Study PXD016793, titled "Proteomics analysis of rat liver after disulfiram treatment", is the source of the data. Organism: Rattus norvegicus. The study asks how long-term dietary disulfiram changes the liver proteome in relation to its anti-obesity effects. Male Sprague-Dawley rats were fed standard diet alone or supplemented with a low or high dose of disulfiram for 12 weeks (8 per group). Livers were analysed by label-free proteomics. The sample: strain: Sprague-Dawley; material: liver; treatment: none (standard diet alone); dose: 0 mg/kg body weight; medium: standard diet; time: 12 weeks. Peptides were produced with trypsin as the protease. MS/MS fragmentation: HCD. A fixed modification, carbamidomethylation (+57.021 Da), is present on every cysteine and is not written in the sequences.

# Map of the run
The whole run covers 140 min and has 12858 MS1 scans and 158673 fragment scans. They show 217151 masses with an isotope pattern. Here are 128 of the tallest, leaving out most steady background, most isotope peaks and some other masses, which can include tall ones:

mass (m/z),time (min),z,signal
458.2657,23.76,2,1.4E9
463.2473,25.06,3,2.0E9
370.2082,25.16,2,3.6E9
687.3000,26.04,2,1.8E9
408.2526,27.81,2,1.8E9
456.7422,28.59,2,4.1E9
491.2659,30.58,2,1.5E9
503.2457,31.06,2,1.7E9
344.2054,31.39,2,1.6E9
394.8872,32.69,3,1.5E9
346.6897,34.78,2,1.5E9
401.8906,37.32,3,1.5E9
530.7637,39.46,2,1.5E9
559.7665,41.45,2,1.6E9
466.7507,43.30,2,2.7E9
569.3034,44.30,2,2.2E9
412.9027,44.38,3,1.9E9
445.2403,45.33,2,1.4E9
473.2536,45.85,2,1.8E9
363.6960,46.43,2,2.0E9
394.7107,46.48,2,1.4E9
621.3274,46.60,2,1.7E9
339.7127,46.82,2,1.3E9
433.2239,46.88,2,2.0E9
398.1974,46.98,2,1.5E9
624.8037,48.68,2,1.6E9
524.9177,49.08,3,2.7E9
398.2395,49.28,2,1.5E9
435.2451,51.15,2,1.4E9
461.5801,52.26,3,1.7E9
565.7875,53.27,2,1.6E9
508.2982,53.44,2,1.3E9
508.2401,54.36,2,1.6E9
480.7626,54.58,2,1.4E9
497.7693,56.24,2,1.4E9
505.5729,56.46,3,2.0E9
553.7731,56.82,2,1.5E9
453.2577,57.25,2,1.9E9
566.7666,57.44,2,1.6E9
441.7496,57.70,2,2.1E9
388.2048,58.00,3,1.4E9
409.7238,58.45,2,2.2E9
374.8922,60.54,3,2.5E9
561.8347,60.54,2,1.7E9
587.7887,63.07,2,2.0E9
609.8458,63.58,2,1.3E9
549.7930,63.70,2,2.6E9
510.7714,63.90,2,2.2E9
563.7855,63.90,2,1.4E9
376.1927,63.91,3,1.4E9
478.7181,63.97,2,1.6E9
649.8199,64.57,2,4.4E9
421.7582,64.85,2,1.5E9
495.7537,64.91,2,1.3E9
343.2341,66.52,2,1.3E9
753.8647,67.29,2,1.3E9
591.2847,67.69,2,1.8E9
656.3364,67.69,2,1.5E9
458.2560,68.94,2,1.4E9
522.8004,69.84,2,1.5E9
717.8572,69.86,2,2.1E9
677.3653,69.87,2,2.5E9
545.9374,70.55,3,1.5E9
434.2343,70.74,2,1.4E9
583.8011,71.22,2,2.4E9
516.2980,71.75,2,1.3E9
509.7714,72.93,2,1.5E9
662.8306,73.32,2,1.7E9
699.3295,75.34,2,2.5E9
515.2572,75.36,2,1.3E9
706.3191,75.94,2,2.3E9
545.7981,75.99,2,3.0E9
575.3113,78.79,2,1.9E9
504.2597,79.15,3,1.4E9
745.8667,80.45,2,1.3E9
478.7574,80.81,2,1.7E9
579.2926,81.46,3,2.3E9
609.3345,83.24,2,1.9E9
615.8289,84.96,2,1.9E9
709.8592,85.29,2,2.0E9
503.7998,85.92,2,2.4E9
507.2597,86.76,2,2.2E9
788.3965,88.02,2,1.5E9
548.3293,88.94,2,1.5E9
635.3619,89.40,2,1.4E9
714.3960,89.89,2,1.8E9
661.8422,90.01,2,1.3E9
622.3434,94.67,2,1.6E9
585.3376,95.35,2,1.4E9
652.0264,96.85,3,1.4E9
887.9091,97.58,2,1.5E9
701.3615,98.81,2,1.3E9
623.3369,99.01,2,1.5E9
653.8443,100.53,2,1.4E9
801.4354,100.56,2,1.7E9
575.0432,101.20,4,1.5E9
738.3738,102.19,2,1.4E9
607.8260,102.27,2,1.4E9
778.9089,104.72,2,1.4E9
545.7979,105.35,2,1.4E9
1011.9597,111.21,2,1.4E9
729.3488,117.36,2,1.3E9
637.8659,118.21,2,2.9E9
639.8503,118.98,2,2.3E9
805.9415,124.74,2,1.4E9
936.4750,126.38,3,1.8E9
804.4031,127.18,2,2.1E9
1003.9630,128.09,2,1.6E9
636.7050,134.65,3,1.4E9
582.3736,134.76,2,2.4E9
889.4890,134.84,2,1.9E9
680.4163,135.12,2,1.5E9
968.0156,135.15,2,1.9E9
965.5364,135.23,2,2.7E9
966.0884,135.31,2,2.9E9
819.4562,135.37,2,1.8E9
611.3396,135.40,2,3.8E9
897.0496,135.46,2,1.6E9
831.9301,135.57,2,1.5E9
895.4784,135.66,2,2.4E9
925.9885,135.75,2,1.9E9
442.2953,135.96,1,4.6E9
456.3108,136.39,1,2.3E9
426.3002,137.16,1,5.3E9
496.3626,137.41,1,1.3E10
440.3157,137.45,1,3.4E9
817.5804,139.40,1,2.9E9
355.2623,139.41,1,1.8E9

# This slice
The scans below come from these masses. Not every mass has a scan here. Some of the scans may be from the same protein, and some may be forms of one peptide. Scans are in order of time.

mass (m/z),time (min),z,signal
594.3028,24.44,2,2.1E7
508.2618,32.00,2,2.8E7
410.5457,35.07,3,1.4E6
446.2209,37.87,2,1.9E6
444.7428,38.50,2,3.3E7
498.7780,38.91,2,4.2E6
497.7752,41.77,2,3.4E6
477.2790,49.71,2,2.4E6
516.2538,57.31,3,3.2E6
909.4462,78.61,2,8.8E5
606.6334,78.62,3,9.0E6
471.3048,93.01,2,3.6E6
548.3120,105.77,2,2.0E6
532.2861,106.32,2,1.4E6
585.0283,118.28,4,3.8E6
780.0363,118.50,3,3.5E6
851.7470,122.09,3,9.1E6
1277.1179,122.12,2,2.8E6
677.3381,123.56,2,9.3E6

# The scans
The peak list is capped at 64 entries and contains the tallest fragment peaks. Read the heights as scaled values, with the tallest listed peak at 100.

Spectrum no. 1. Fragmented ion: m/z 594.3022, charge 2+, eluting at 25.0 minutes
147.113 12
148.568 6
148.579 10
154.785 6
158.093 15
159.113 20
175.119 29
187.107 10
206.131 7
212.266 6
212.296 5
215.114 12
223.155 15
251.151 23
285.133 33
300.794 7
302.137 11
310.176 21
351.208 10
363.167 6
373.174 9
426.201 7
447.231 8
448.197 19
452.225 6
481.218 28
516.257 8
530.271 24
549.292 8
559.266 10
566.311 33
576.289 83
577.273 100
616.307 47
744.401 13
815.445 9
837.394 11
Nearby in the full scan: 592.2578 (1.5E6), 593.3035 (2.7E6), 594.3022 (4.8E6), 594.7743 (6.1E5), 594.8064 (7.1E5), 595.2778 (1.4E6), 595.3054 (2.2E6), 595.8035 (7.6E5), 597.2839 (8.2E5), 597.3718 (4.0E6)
Match: SVDAAKPGASER
Confidence: fairly high
Protein: DnaJ homolog subfamily C member 1 (Dnajc1, F1LVX1)
Fragment ions:
147.113 12 ?
148.568 6 ?
148.579 10 ?
154.785 6 ?
158.093 15 y1-NH3
159.113 20 a2
175.119 29 y1
187.107 10 b2
206.131 7 ?
212.266 6 ?
212.296 5 ?
215.114 12 ?
223.155 15 ?
251.151 23 ?
285.133 33 ?
300.794 7 ?
302.137 11 b3
310.176 21 ?
351.208 10 ?
363.167 6 ?
373.174 9 b4
426.201 7 b5-H2O
447.231 8 ?
448.197 19 ?
452.225 6 ?
481.218 28 ?
516.257 8 ?
530.271 24 ?
549.292 8 ?
559.266 10 ?
566.311 33 ?
576.289 83 ?
577.273 100 ?
616.307 47 y6
744.401 13 y7
815.445 9 y8
837.394 11 ?

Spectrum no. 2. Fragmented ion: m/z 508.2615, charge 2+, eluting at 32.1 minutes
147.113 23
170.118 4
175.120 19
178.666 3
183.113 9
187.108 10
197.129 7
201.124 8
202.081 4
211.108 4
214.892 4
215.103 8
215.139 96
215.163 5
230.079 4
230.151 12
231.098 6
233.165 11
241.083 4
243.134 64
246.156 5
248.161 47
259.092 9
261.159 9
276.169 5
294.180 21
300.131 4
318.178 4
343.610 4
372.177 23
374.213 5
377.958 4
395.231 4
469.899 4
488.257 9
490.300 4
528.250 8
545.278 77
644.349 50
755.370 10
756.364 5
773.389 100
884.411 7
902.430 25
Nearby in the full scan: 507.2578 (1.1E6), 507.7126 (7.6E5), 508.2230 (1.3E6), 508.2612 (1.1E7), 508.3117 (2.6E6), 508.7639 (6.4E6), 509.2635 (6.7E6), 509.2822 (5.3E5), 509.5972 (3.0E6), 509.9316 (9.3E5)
Match: LEEVGNQAR
Confidence: high
Protein: Apolipoprotein E (Apoe, P02650)
Fragment ions:
147.113 23 ?
170.118 4 ?
175.120 19 y1
178.666 3 ?
183.113 9 ?
187.108 10 ?
197.129 7 ?
201.124 8 ?
202.081 4 ?
211.108 4 ?
214.892 4 ?
215.103 8 ?
215.139 96 a2
215.163 5 ?
230.079 4 ?
230.151 12 ?
231.098 6 int EE-CO
233.165 11 ?
241.083 4 int EE-H2O
243.134 64 b2
246.156 5 y2
248.161 47 ?
259.092 9 int EE
261.159 9 ?
276.169 5 ?
294.180 21 ?
300.131 4 int GNQ
318.178 4 ?
343.610 4 ?
372.177 23 b3
374.213 5 y3
377.958 4 ?
395.231 4 ?
469.899 4 ?
488.257 9 y4
490.300 4 ?
528.250 8 y5-NH3
545.278 77 y5
644.349 50 y6
755.370 10 ?
756.364 5 y7-NH3
773.389 100 y7
884.411 7 ?
902.430 25 y8

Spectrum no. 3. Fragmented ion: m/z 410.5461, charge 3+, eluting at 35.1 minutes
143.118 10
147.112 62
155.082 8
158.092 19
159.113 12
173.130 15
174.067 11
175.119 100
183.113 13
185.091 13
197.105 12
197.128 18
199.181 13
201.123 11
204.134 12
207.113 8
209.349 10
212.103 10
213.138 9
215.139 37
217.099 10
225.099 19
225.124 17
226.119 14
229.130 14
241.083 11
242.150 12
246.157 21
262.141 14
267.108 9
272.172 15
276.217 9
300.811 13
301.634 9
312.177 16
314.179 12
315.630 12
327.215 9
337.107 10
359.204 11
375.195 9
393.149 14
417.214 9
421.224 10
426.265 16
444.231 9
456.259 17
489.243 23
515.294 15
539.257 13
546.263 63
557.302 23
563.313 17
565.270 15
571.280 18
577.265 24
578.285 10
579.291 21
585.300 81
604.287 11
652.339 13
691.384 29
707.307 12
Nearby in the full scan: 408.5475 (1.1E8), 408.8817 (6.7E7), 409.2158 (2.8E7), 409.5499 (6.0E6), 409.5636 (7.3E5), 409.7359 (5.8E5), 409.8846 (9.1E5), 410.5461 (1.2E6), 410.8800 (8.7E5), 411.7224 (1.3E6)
Match: GRLEEVGNQ[+0.9840]AR
Confidence: medium
Alternative assignments: GRLEEVGN[+0.9840]QAR [very low]
Protein: Apolipoprotein E (Apoe, P02650)
Fragment ions (top candidate):
143.118 10 ?
147.112 62 ?
155.082 8 ?
158.092 19 y1-NH3
159.113 12 ?
173.130 15 ?
174.067 11 ?
175.119 100 y1
183.113 13 ?
185.091 13 ?
197.105 12 b2-NH3
197.128 18 ?
199.181 13 ?
201.123 11 ?
204.134 12 ?
207.113 8 ?
209.349 10 ?
212.103 10 ?
213.138 9 ?
215.139 37 ?
217.099 10 ?
225.099 19 ?
225.124 17 ?
226.119 14 ?
229.130 14 y2-NH3
241.083 11 ?
242.150 12 ?
246.157 21 y2
262.141 14 ?
267.108 9 ?
272.172 15 ?
276.217 9 ?
300.811 13 ?
301.634 9 ?
312.177 16 ?
314.179 12 ?
315.630 12 ?
327.215 9 b3
337.107 10 ?
359.204 11 ?
375.195 9 y3
393.149 14 ?
417.214 9 ?
421.224 10 ?
426.265 16 ?
444.231 9 ?
456.259 17 b4
489.243 23 y4
515.294 15 ?
539.257 13 ?
546.263 63 y5
557.302 23 a5
563.313 17 ?
565.270 15 ?
571.280 18 ?
577.265 24 ?
578.285 10 y10-NH3^2
579.291 21 ?
585.300 81 b5
604.287 11 ?
652.339 13 ?
691.384 29 ?
707.307 12 ?

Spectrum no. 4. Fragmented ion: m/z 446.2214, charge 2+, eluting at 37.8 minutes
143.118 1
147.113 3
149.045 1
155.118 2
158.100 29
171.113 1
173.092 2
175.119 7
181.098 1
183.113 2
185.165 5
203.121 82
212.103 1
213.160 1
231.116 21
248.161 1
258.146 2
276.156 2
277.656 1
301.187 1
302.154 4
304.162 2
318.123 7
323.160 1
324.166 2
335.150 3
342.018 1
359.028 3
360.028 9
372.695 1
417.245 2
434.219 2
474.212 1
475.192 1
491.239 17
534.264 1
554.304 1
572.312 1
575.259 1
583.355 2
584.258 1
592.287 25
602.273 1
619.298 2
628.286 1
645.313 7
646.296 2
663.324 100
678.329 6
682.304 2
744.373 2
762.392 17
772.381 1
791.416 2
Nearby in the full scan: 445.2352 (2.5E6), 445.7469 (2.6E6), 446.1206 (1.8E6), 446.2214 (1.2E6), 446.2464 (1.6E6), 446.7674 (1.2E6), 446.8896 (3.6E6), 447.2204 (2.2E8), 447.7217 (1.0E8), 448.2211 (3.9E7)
Match: EVATCVGR
Confidence: fairly high
Fragment ions:
143.118 1 int VA-CO
147.113 3 ?
149.045 1 ?
155.118 2 ?
158.100 29 ?
171.113 1 int VA
173.092 2 int AT
175.119 7 y1
181.098 1 ?
183.113 2 ?
185.165 5 ?
203.121 82 ?
212.103 1 ?
213.160 1 ?
231.116 21 ?
248.161 1 ?
258.146 2 ?
276.156 2 ?
277.656 1 ?
301.187 1 ?
302.154 4 ?
304.162 2 ?
318.123 7 ?
323.160 1 y6-H2O^2
324.166 2 ?
335.150 3 ?
342.018 1 ?
359.028 3 ?
360.028 9 ?
372.695 1 y7-H2O^2
417.245 2 ?
434.219 2 ?
474.212 1 y4-NH3
475.192 1 ?
491.239 17 y4
534.264 1 ?
554.304 1 ?
572.312 1 ?
575.259 1 y5-NH3
583.355 2 ?
584.258 1 ?
592.287 25 y5
602.273 1 ?
619.298 2 ?
628.286 1 ?
645.313 7 y6-H2O
646.296 2 y6-NH3
663.324 100 y6
678.329 6 ?
682.304 2 ?
744.373 2 ?
762.392 17 y7
772.381 1 ?
791.416 2 ?

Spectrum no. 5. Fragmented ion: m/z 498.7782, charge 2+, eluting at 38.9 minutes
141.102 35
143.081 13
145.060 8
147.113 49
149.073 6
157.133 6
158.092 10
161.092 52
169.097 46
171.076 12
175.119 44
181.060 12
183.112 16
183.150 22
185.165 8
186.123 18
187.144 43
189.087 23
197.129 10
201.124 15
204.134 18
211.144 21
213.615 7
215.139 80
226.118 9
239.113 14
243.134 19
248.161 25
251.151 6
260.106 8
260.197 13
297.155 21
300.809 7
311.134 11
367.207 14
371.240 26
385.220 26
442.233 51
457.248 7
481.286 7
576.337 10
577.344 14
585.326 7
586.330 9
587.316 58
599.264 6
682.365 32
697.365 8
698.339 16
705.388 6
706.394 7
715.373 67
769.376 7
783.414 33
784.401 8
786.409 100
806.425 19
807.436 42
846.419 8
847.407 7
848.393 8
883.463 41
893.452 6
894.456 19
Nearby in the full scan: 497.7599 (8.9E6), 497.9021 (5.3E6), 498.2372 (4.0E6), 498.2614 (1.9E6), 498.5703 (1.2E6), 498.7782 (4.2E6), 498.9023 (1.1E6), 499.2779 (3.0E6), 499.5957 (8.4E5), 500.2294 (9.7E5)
Match: IPAQSEPVR
Confidence: high
Protein: Vasodilator-stimulated phosphoprotein (Vasp, F7EWC1)
Fragment ions:
141.102 35 ?
143.081 13 ?
145.060 8 ?
147.113 49 ?
149.073 6 ?
157.133 6 ?
158.092 10 y1-NH3
161.092 52 ?
169.097 46 ?
171.076 12 ?
175.119 44 y1
181.060 12 ?
183.112 16 ?
183.150 22 a2
185.165 8 ?
186.123 18 ?
187.144 43 ?
189.087 23 ?
197.129 10 ?
201.124 15 ?
204.134 18 ?
211.144 21 b2
213.615 7 ?
215.139 80 ?
226.118 9 ?
239.113 14 ?
243.134 19 ?
248.161 25 ?
251.151 6 ?
260.106 8 ?
260.197 13 ?
297.155 21 int PAQ
300.809 7 ?
311.134 11 ?
367.207 14 ?
371.240 26 y3
385.220 26 ?
442.233 51 y8^2
457.248 7 ?
481.286 7 ?
576.337 10 ?
577.344 14 ?
585.326 7 ?
586.330 9 ?
587.316 58 y5
599.264 6 ?
682.365 32 ?
697.365 8 y6-H2O
698.339 16 ?
705.388 6 ?
706.394 7 ?
715.373 67 y6
769.376 7 y7-NH3
783.414 33 ?
784.401 8 ?
786.409 100 y7
806.425 19 ?
807.436 42 ?
846.419 8 ?
847.407 7 ?
848.393 8 ?
883.463 41 y8
893.452 6 ?
894.456 19 ?

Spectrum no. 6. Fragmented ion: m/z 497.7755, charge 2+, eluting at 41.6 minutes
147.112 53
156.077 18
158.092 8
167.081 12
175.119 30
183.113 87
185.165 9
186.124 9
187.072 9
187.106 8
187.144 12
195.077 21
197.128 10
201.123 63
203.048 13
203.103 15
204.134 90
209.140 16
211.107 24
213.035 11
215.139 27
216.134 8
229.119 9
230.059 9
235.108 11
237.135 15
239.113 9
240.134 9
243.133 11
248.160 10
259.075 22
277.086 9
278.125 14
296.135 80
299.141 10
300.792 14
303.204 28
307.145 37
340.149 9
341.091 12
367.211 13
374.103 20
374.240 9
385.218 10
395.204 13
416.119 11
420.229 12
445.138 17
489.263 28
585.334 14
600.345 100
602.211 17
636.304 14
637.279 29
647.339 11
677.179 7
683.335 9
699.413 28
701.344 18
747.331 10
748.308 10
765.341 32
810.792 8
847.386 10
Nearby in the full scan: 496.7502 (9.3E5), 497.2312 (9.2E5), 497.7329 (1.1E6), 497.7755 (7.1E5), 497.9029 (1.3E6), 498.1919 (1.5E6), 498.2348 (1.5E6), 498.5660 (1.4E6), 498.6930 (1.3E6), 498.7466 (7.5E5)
Match: no reliable match

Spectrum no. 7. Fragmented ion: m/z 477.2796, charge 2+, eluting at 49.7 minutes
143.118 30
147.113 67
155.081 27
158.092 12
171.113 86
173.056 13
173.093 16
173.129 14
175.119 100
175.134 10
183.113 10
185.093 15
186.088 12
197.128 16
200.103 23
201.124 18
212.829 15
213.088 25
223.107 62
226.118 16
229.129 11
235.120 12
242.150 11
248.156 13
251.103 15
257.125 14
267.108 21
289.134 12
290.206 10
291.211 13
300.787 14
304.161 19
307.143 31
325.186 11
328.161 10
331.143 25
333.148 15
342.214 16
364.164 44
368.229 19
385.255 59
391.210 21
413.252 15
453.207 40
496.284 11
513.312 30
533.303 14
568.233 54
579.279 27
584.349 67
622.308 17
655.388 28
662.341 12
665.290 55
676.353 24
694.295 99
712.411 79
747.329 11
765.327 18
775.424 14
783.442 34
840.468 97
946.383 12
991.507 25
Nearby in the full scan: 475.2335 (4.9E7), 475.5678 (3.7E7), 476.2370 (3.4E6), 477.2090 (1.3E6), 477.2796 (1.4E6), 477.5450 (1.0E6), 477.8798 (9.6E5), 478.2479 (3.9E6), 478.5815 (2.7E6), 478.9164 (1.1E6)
Match: LGAGAAQPLR
Confidence: high
Protein: Apolipoprotein E (Apoe, P02650)
Fragment ions:
143.118 30 a2
147.113 67 ?
155.081 27 ?
158.092 12 y1-NH3
171.113 86 b2
173.056 13 ?
173.093 16 ?
173.129 14 ?
175.119 100 y1
175.134 10 ?
183.113 10 ?
185.093 15 ?
186.088 12 int GAG
197.128 16 ?
200.103 23 int AGA
201.124 18 ?
212.829 15 ?
213.088 25 ?
223.107 62 ?
226.118 16 ?
229.129 11 ?
235.120 12 ?
242.150 11 b3
248.156 13 ?
251.103 15 ?
257.125 14 int GAGA
267.108 21 ?
289.134 12 ?
290.206 10 ?
291.211 13 ?
300.787 14 ?
304.161 19 ?
307.143 31 ?
325.186 11 ?
328.161 10 int GAAQ
331.143 25 ?
333.148 15 ?
342.214 16 ?
364.164 44 ?
368.229 19 y3-NH3
385.255 59 y3
391.210 21 ?
413.252 15 ?
453.207 40 ?
496.284 11 y4-NH3
513.312 30 y4
533.303 14 ?
568.233 54 ?
579.279 27 ?
584.349 67 y5
622.308 17 ?
655.388 28 y6
662.341 12 ?
665.290 55 ?
676.353 24 ?
694.295 99 ?
712.411 79 y7
747.329 11 ?
765.327 18 ?
775.424 14 ?
783.442 34 y8
840.468 97 y9
946.383 12 ?
991.507 25 ?

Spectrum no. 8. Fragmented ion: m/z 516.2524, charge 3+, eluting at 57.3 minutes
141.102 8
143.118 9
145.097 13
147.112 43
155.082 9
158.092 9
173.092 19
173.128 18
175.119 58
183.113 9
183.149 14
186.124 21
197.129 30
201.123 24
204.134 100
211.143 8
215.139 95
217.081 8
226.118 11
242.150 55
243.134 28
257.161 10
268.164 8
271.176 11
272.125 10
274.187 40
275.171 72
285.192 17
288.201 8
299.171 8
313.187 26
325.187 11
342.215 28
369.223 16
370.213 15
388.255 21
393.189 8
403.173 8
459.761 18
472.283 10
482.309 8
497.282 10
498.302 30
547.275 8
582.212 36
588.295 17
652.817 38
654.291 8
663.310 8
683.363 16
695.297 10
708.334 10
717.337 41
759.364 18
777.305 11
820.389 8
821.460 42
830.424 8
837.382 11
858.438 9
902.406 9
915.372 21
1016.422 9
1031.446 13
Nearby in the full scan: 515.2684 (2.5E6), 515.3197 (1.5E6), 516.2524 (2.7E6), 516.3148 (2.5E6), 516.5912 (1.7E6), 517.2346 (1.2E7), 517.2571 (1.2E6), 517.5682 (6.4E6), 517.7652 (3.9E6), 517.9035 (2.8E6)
Match: LEEVREQMEEVR
Confidence: medium
Protein: Apolipoprotein E (Apoe, P02650), if the peptide is right
Fragment ions:
141.102 8 ?
143.118 9 ?
145.097 13 ?
147.112 43 ?
155.082 9 ?
158.092 9 y1-NH3
173.092 19 ?
173.128 18 ?
175.119 58 y1
183.113 9 ?
183.149 14 ?
186.124 21 ?
197.129 30 ?
201.123 24 ?
204.134 100 ?
211.143 8 ?
215.139 95 a2
217.081 8 ?
226.118 11 ?
242.150 55 ?
243.134 28 b2
257.161 10 y2-NH3
268.164 8 ?
271.176 11 ?
272.125 10 ?
274.187 40 y2
275.171 72 ?
285.192 17 ?
288.201 8 ?
299.171 8 ?
313.187 26 ?
325.187 11 ?
342.215 28 ?
369.223 16 ?
370.213 15 ?
388.255 21 ?
393.189 8 ?
403.173 8 ?
459.761 18 ?
472.283 10 ?
482.309 8 ?
497.282 10 ?
498.302 30 ?
547.275 8 ?
582.212 36 ?
588.295 17 y9^2
652.817 38 y10^2
654.291 8 ?
663.310 8 y5
683.363 16 ?
695.297 10 ?
708.334 10 y11-H2O^2
717.337 41 y11^2
759.364 18 ?
777.305 11 ?
820.389 8 ?
821.460 42 ?
830.424 8 ?
837.382 11 ?
858.438 9 ?
902.406 9 y7-H2O
915.372 21 ?
1016.422 9 ?
1031.446 13 ?

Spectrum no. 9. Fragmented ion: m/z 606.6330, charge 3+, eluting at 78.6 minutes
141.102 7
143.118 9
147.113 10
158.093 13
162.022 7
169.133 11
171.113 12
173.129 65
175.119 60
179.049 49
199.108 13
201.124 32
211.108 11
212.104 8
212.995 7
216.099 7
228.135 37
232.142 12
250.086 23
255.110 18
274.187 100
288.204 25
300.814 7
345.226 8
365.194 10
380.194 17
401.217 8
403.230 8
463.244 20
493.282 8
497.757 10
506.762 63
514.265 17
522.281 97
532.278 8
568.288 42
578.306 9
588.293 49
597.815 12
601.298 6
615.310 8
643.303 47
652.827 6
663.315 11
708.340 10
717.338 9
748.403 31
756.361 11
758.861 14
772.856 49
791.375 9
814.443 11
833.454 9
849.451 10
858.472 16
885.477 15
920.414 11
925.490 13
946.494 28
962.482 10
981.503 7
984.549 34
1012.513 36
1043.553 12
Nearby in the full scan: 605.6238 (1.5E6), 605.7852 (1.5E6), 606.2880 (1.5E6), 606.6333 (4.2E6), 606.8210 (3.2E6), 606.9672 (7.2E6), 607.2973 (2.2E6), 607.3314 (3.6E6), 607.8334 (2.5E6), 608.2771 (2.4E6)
Match: DRLEEVREQMEEVR
Confidence: high
Protein: Apolipoprotein E (Apoe, P02650)
Fragment ions:
141.102 7 ?
143.118 9 ?
147.113 10 ?
158.093 13 y1-NH3
162.022 7 ?
169.133 11 ?
171.113 12 ?
173.129 65 ?
175.119 60 y1
179.049 49 ?
199.108 13 ?
201.124 32 ?
211.108 11 ?
212.104 8 ?
212.995 7 ?
216.099 7 ?
228.135 37 ?
232.142 12 ?
250.086 23 ?
255.110 18 b2-NH3
274.187 100 y2
288.204 25 ?
300.814 7 ?
345.226 8 ?
365.194 10 ?
380.194 17 ?
401.217 8 ?
403.230 8 y3
463.244 20 ?
493.282 8 ?
497.757 10 ?
506.762 63 ?
514.265 17 b4
522.281 97 ?
532.278 8 y4
568.288 42 y13^3
578.306 9 ?
588.293 49 y9^2
597.815 12 ?
601.298 6 ?
615.310 8 a5
643.303 47 b5
652.827 6 y10^2
663.315 11 y5
708.340 10 b11^2
717.338 9 y11^2
748.403 31 ?
756.361 11 ?
758.861 14 ?
772.856 49 b12^2
791.375 9 y6
814.443 11 ?
833.454 9 ?
849.451 10 ?
858.472 16 ?
885.477 15 ?
920.414 11 y7
925.490 13 ?
946.494 28 ?
962.482 10 ?
981.503 7 ?
984.549 34 ?
1012.513 36 ?
1043.553 12 ?

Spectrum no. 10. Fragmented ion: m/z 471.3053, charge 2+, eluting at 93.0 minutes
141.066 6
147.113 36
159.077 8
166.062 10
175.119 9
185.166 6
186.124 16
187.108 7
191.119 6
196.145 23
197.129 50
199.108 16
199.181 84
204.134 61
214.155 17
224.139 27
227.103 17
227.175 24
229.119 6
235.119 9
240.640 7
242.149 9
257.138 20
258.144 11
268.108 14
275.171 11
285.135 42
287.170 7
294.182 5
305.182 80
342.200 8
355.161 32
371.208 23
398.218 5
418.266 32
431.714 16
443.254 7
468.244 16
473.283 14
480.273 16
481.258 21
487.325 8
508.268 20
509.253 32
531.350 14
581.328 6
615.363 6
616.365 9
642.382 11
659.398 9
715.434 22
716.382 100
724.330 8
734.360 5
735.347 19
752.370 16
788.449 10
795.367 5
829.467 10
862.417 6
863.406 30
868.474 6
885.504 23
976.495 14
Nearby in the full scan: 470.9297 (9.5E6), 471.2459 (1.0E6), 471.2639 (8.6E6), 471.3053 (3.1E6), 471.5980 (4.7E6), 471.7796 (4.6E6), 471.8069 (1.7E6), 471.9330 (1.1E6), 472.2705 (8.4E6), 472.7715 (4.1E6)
Match: LLVELVQK
Confidence: low
Alternative assignments: IIDLVLQK [very low]
Protein: DnaJ homolog subfamily C member 1 (Dnajc1, F1LVX1), if the peptide is right
Fragment ions (top candidate):
141.066 6 ?
147.113 36 y1
159.077 8 ?
166.062 10 ?
175.119 9 ?
185.166 6 ?
186.124 16 ?
187.108 7 ?
191.119 6 ?
196.145 23 ?
197.129 50 ?
199.108 16 ?
199.181 84 a2
204.134 61 ?
214.155 17 ?
224.139 27 ?
227.103 17 ?
227.175 24 b2
229.119 6 ?
235.119 9 ?
240.640 7 ?
242.149 9 ?
257.138 20 ?
258.144 11 y2-NH3
268.108 14 ?
275.171 11 y2
285.135 42 ?
287.170 7 ?
294.182 5 ?
305.182 80 ?
342.200 8 ?
355.161 32 ?
371.208 23 ?
398.218 5 ?
418.266 32 ?
431.714 16 ?
443.254 7 ?
468.244 16 ?
473.283 14 ?
480.273 16 ?
481.258 21 ?
487.325 8 y4
508.268 20 ?
509.253 32 ?
531.350 14 ?
581.328 6 ?
615.363 6 ?
616.365 9 y5
642.382 11 ?
659.398 9 ?
715.434 22 y6
716.382 100 ?
724.330 8 ?
734.360 5 ?
735.347 19 ?
752.370 16 ?
788.449 10 ?
795.367 5 ?
829.467 10 ?
862.417 6 ?
863.406 30 ?
868.474 6 ?
885.504 23 ?
976.495 14 ?
Probably co-isolated: QLFHPEQLITGK (3+), giving y2 204.134, b2 242.149, y3 305.182, y4 418.266, y5 531.350, b6 752.370, y7 788.449, y8 885.504

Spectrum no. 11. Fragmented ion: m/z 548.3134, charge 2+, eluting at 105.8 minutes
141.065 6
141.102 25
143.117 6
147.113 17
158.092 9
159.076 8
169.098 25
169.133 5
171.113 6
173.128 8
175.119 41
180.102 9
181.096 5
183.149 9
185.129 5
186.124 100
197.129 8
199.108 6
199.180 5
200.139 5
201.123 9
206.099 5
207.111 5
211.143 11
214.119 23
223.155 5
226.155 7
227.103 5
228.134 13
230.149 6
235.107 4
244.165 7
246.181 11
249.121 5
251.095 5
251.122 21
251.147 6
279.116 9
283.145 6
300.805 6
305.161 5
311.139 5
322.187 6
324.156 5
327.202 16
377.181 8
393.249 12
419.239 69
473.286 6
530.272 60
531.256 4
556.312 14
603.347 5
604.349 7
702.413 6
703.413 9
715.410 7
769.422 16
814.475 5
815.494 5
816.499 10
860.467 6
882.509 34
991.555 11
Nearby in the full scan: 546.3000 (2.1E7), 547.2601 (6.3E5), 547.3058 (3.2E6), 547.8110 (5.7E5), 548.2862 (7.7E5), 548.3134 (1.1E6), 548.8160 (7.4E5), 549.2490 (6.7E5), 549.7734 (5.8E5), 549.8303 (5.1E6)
Match: NVLNVYFVK
Confidence: high
Protein: Similar to dJ881L22.2 (Novel protein) (Predicted), isoform CRA_a (Fitm2, A6JX31)
Fragment ions:
141.065 6 ?
141.102 25 ?
143.117 6 ?
147.113 17 y1
158.092 9 ?
159.076 8 ?
169.098 25 ?
169.133 5 ?
171.113 6 ?
173.128 8 ?
175.119 41 ?
180.102 9 ?
181.096 5 ?
183.149 9 ?
185.129 5 ?
186.124 100 a2
197.129 8 ?
199.108 6 ?
199.180 5 ?
200.139 5 ?
201.123 9 ?
206.099 5 ?
207.111 5 ?
211.143 11 ?
214.119 23 b2
223.155 5 ?
226.155 7 ?
227.103 5 ?
228.134 13 ?
230.149 6 ?
235.107 4 ?
244.165 7 ?
246.181 11 y2
249.121 5 ?
251.095 5 ?
251.122 21 ?
251.147 6 ?
279.116 9 ?
283.145 6 ?
300.805 6 ?
305.161 5 ?
311.139 5 ?
322.187 6 ?
324.156 5 ?
327.202 16 b3
377.181 8 int NVY
393.249 12 y3
419.239 69 ?
473.286 6 ?
530.272 60 ?
531.256 4 ?
556.312 14 y4
603.347 5 ?
604.349 7 ?
702.413 6 ?
703.413 9 ?
715.410 7 ?
769.422 16 y6
814.475 5 ?
815.494 5 ?
816.499 10 ?
860.467 6 ?
882.509 34 y7
991.555 11 ?

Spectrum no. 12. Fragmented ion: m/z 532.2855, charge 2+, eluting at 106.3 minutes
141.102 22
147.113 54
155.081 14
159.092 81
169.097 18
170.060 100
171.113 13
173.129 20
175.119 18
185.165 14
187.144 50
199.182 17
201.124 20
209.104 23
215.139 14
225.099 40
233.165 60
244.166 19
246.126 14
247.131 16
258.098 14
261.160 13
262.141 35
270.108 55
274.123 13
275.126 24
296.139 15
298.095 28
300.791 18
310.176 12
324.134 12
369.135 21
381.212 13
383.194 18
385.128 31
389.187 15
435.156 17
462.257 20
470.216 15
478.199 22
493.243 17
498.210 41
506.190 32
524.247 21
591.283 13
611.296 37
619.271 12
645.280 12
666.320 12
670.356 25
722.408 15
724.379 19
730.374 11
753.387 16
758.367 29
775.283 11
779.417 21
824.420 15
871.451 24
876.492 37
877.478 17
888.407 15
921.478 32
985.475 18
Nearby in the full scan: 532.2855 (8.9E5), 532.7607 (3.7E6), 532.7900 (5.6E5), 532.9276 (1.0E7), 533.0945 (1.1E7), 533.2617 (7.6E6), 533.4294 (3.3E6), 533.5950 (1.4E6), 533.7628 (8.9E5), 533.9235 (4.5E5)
Match: none found

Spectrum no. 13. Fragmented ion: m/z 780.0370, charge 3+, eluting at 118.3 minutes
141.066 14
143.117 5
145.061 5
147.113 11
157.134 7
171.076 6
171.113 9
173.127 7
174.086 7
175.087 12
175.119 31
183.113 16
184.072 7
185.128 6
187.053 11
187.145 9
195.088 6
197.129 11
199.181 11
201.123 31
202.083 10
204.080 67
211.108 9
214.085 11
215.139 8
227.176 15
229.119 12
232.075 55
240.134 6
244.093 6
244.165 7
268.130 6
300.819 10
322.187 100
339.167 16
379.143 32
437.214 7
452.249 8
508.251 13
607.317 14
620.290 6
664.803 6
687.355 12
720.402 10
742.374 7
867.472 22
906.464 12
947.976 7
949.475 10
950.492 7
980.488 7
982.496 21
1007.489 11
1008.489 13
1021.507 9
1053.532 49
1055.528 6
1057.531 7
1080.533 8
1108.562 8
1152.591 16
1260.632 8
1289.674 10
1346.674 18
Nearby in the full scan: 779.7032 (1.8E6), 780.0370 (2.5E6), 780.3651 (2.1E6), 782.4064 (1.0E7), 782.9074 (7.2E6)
Match: CAFM[+15.9949]GSLAHGHVADFLVADFR as its M+1 isotope
Confidence: high
Protein: Ketohexokinase (Khk, Q02974)
Fragment ions:
141.066 14 ?
143.117 5 int VA-CO
145.061 5 int GS
147.113 11 ?
157.134 7 int LA-CO
171.076 6 ?
171.113 9 int VA
173.127 7 int SL-CO
174.086 7 ?
175.087 12 ?
175.119 31 y1
183.113 16 int SL-H2O
184.072 7 ?
185.128 6 int LA
187.053 11 ?
187.145 9 ?
195.088 6 int HG
197.129 11 ?
199.181 11 ?
201.123 31 int SL
202.083 10 ?
204.080 67 a2
211.108 9 ?
214.085 11 ?
215.139 8 ?
227.176 15 ?
229.119 12 ?
232.075 55 b2
240.134 6 ?
244.093 6 ?
244.165 7 ?
268.130 6 ?
300.819 10 ?
322.187 100 y2
339.167 16 ?
379.143 32 b3
437.214 7 y3
452.249 8 ?
508.251 13 y4
607.317 14 y5
620.290 6 ?
664.803 6 ?
687.355 12 ?
720.402 10 y6
742.374 7 y13^2
867.472 22 y7
906.464 12 y17^2
947.976 7 ?
949.475 10 ?
950.492 7 ?
980.488 7 ?
982.496 21 y8
1007.489 11 ?
1008.489 13 ?
1021.507 9 ?
1053.532 49 y9
1055.528 6 ?
1057.531 7 ?
1080.533 8 ?
1108.562 8 ?
1152.591 16 y10
1260.632 8 ?
1289.674 10 y11
1346.674 18 y12

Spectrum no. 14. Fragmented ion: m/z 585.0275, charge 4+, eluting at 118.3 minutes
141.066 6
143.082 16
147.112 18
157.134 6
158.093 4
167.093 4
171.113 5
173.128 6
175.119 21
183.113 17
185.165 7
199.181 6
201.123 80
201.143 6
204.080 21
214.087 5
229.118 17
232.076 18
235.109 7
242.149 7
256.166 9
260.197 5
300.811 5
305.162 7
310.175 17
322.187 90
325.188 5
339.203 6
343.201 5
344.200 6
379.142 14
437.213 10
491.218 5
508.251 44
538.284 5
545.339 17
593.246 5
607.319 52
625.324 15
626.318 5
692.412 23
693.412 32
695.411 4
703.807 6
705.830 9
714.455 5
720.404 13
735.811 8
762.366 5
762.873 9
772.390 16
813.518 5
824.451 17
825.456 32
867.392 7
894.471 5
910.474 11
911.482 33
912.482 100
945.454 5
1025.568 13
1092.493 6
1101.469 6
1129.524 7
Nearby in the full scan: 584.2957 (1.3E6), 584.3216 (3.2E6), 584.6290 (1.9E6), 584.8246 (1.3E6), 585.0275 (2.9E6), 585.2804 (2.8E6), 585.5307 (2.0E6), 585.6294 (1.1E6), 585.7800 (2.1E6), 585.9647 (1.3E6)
Match: CAFM[+15.9949]GSLAHGHVADFLVADFR
Confidence: high
Protein: Ketohexokinase (Khk, Q02974)
Fragment ions:
141.066 6 ?
143.082 16 ?
147.112 18 ?
157.134 6 ?
158.093 4 y1-NH3
167.093 4 ?
171.113 5 ?
173.128 6 ?
175.119 21 y1
183.113 17 ?
185.165 7 ?
199.181 6 ?
201.123 80 ?
201.143 6 ?
204.080 21 a2
214.087 5 ?
229.118 17 ?
232.076 18 b2
235.109 7 ?
242.149 7 ?
256.166 9 ?
260.197 5 ?
300.811 5 ?
305.162 7 y2-NH3
310.175 17 ?
322.187 90 y2
325.188 5 ?
339.203 6 ?
343.201 5 ?
344.200 6 ?
379.142 14 b3
437.213 10 y3
491.218 5 ?
508.251 44 y4
538.284 5 ?
545.339 17 ?
593.246 5 b11^2
607.319 52 y5
625.324 15 ?
626.318 5 ?
692.412 23 ?
693.412 32 ?
695.411 4 ?
703.807 6 ?
705.830 9 ?
714.455 5 ?
720.404 13 y6
735.811 8 b14^2
762.366 5 ?
762.873 9 ?
772.390 16 ?
813.518 5 ?
824.451 17 ?
825.456 32 ?
867.392 7 ?
894.471 5 ?
910.474 11 ?
911.482 33 ?
912.482 100 ?
945.454 5 ?
1025.568 13 ?
1092.493 6 ?
1101.469 6 ?
1129.524 7 ?

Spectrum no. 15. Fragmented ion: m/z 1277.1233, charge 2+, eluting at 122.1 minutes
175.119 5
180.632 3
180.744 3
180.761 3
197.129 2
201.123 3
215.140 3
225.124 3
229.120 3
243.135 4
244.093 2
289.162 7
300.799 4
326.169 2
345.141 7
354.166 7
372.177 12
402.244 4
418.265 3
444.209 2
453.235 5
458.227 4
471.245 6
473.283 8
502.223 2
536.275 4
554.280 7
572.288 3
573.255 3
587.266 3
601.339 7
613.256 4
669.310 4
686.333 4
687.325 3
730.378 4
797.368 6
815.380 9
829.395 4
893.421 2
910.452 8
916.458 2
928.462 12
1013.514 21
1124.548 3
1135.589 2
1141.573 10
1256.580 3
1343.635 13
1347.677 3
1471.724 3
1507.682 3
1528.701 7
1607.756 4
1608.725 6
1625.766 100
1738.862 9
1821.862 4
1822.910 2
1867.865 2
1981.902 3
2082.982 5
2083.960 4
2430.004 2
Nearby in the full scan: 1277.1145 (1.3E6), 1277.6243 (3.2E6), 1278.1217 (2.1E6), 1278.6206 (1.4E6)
Match: ELEVTDQLPGQSDQPWEQALNR
Confidence: fairly high
Protein: Apolipoprotein E (Apoe, P02650)
Fragment ions:
175.119 5 y1
180.632 3 ?
180.744 3 ?
180.761 3 ?
197.129 2 ?
201.123 3 int VT
215.140 3 a2
225.124 3 b2-H2O
229.120 3 int EV
243.135 4 b2
244.093 2 int DQ
289.162 7 y2
300.799 4 ?
326.169 2 ?
345.141 7 int TDQ
354.166 7 b3-H2O
372.177 12 b3
402.244 4 y3
418.265 3 ?
444.209 2 int VTDQ
453.235 5 b4-H2O
458.227 4 int TDQL
471.245 6 b4
473.283 8 y4
502.223 2 ?
536.275 4 ?
554.280 7 b5-H2O
572.288 3 b5
573.255 3 ?
587.266 3 ?
601.339 7 y5
613.256 4 int PGQSDQ
669.310 4 b6-H2O
686.333 4 ?
687.325 3 b6
730.378 4 y6
797.368 6 b7-H2O
815.380 9 b7
829.395 4 ?
893.421 2 ?
910.452 8 b8-H2O
916.458 2 y7
928.462 12 b8
1013.514 21 y8
1124.548 3 y9-NH3
1135.589 2 ?
1141.573 10 y9
1256.580 3 ?
1343.635 13 y11
1347.677 3 ?
1471.724 3 ?
1507.682 3 ?
1528.701 7 y13
1607.756 4 y14-H2O
1608.725 6 y14-NH3
1625.766 100 y14
1738.862 9 y15
1821.862 4 ?
1822.910 2 ?
1867.865 2 ?
1981.902 3 ?
2082.982 5 y18
2083.960 4 ?
2430.004 2 ?

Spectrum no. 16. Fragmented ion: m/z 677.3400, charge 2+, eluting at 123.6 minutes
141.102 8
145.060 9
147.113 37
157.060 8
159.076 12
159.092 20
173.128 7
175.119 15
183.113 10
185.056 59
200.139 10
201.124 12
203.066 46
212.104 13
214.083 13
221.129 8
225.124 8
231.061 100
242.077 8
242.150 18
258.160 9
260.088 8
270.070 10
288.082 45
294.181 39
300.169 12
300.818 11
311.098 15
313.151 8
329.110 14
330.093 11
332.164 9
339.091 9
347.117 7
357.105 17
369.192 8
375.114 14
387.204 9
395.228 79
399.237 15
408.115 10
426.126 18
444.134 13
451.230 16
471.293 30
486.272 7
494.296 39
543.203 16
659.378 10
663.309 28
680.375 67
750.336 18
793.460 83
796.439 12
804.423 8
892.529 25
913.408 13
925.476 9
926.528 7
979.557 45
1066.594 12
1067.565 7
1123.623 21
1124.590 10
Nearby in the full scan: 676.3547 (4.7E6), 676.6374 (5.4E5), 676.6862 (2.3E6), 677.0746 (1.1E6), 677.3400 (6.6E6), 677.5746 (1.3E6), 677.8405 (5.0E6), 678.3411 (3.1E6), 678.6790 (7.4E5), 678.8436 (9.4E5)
Match: DDGSSVIWVTFK
Confidence: high
Protein: Coactosin-like protein (Cotl1, B0BNA5)
Fragment ions:
141.102 8 ?
145.060 9 int GS
147.113 37 y1
157.060 8 ?
159.076 12 ?
159.092 20 immonium W
173.128 7 int VT-CO
175.119 15 ?
183.113 10 int VT-H2O
185.056 59 ?
200.139 10 ?
201.124 12 int VT
203.066 46 a2
212.104 13 ?
214.083 13 ?
221.129 8 ?
225.124 8 ?
231.061 100 b2
242.077 8 ?
242.150 18 ?
258.160 9 ?
260.088 8 a3
270.070 10 b3-H2O
288.082 45 b3
294.181 39 y2
300.169 12 int IW
300.818 11 ?
311.098 15 ?
313.151 8 ?
329.110 14 ?
330.093 11 ?
332.164 9 ?
339.091 9 ?
347.117 7 a4
357.105 17 b4-H2O
369.192 8 int WVT-H2O
375.114 14 b4
387.204 9 int WVT
395.228 79 y3
399.237 15 int VIW
408.115 10 ?
426.126 18 ?
444.134 13 b5-H2O
451.230 16 ?
471.293 30 ?
486.272 7 int SVIW
494.296 39 y4
543.203 16 b6-H2O
659.378 10 ?
663.309 28 ?
680.375 67 y5
750.336 18 ?
793.460 83 y6
796.439 12 ?
804.423 8 ?
892.529 25 y7
913.408 13 ?
925.476 9 ?
926.528 7 ?
979.557 45 y8
1066.594 12 y9
1067.565 7 ?
1123.623 21 y10
1124.590 10 ?

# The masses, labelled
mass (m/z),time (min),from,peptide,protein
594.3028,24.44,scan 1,SVDAAKPGASER,Dnajc1
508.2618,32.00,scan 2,LEEVGNQAR,Apoe
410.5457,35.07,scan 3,GRLEEVGNQ[+0.9840]AR (site uncertain),Apoe
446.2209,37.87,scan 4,EVATCVGR,-
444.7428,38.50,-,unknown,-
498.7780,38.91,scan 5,IPAQSEPVR,Vasp
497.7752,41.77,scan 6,unknown,-
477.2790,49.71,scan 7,LGAGAAQPLR,Apoe
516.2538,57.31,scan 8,LEEVREQMEEVR (uncertain),"Apoe, if the peptide is right"
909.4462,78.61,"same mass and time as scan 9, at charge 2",DRLEEVREQMEEVR,Apoe
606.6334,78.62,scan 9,DRLEEVREQMEEVR,Apoe
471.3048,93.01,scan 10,LLVELVQK (uncertain),"Dnajc1, if the peptide is right"
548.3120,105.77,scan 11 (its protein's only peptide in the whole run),NVLNVYFVK,Fitm2 (rests on one peptide)
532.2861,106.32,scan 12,unknown,-
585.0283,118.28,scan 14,CAFM[+15.9949]GSLAHGHVADFLVADFR,Khk
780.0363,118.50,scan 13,CAFM[+15.9949]GSLAHGHVADFLVADFR as its M+1 isotope,Khk
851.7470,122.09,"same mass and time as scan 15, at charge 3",ELEVTDQLPGQSDQPWEQALNR,Apoe
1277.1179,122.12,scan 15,ELEVTDQLPGQSDQPWEQALNR,Apoe
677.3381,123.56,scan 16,DDGSSVIWVTFK,Cotl1

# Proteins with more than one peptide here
- Scans 2, 3, 7, 9 and 15: 5 peptides of Apolipoprotein E (Apoe, P02650). These scans cover residues 21-42, 205-214 and 226-250 of its 312 residues. Scan 8 may belong here too.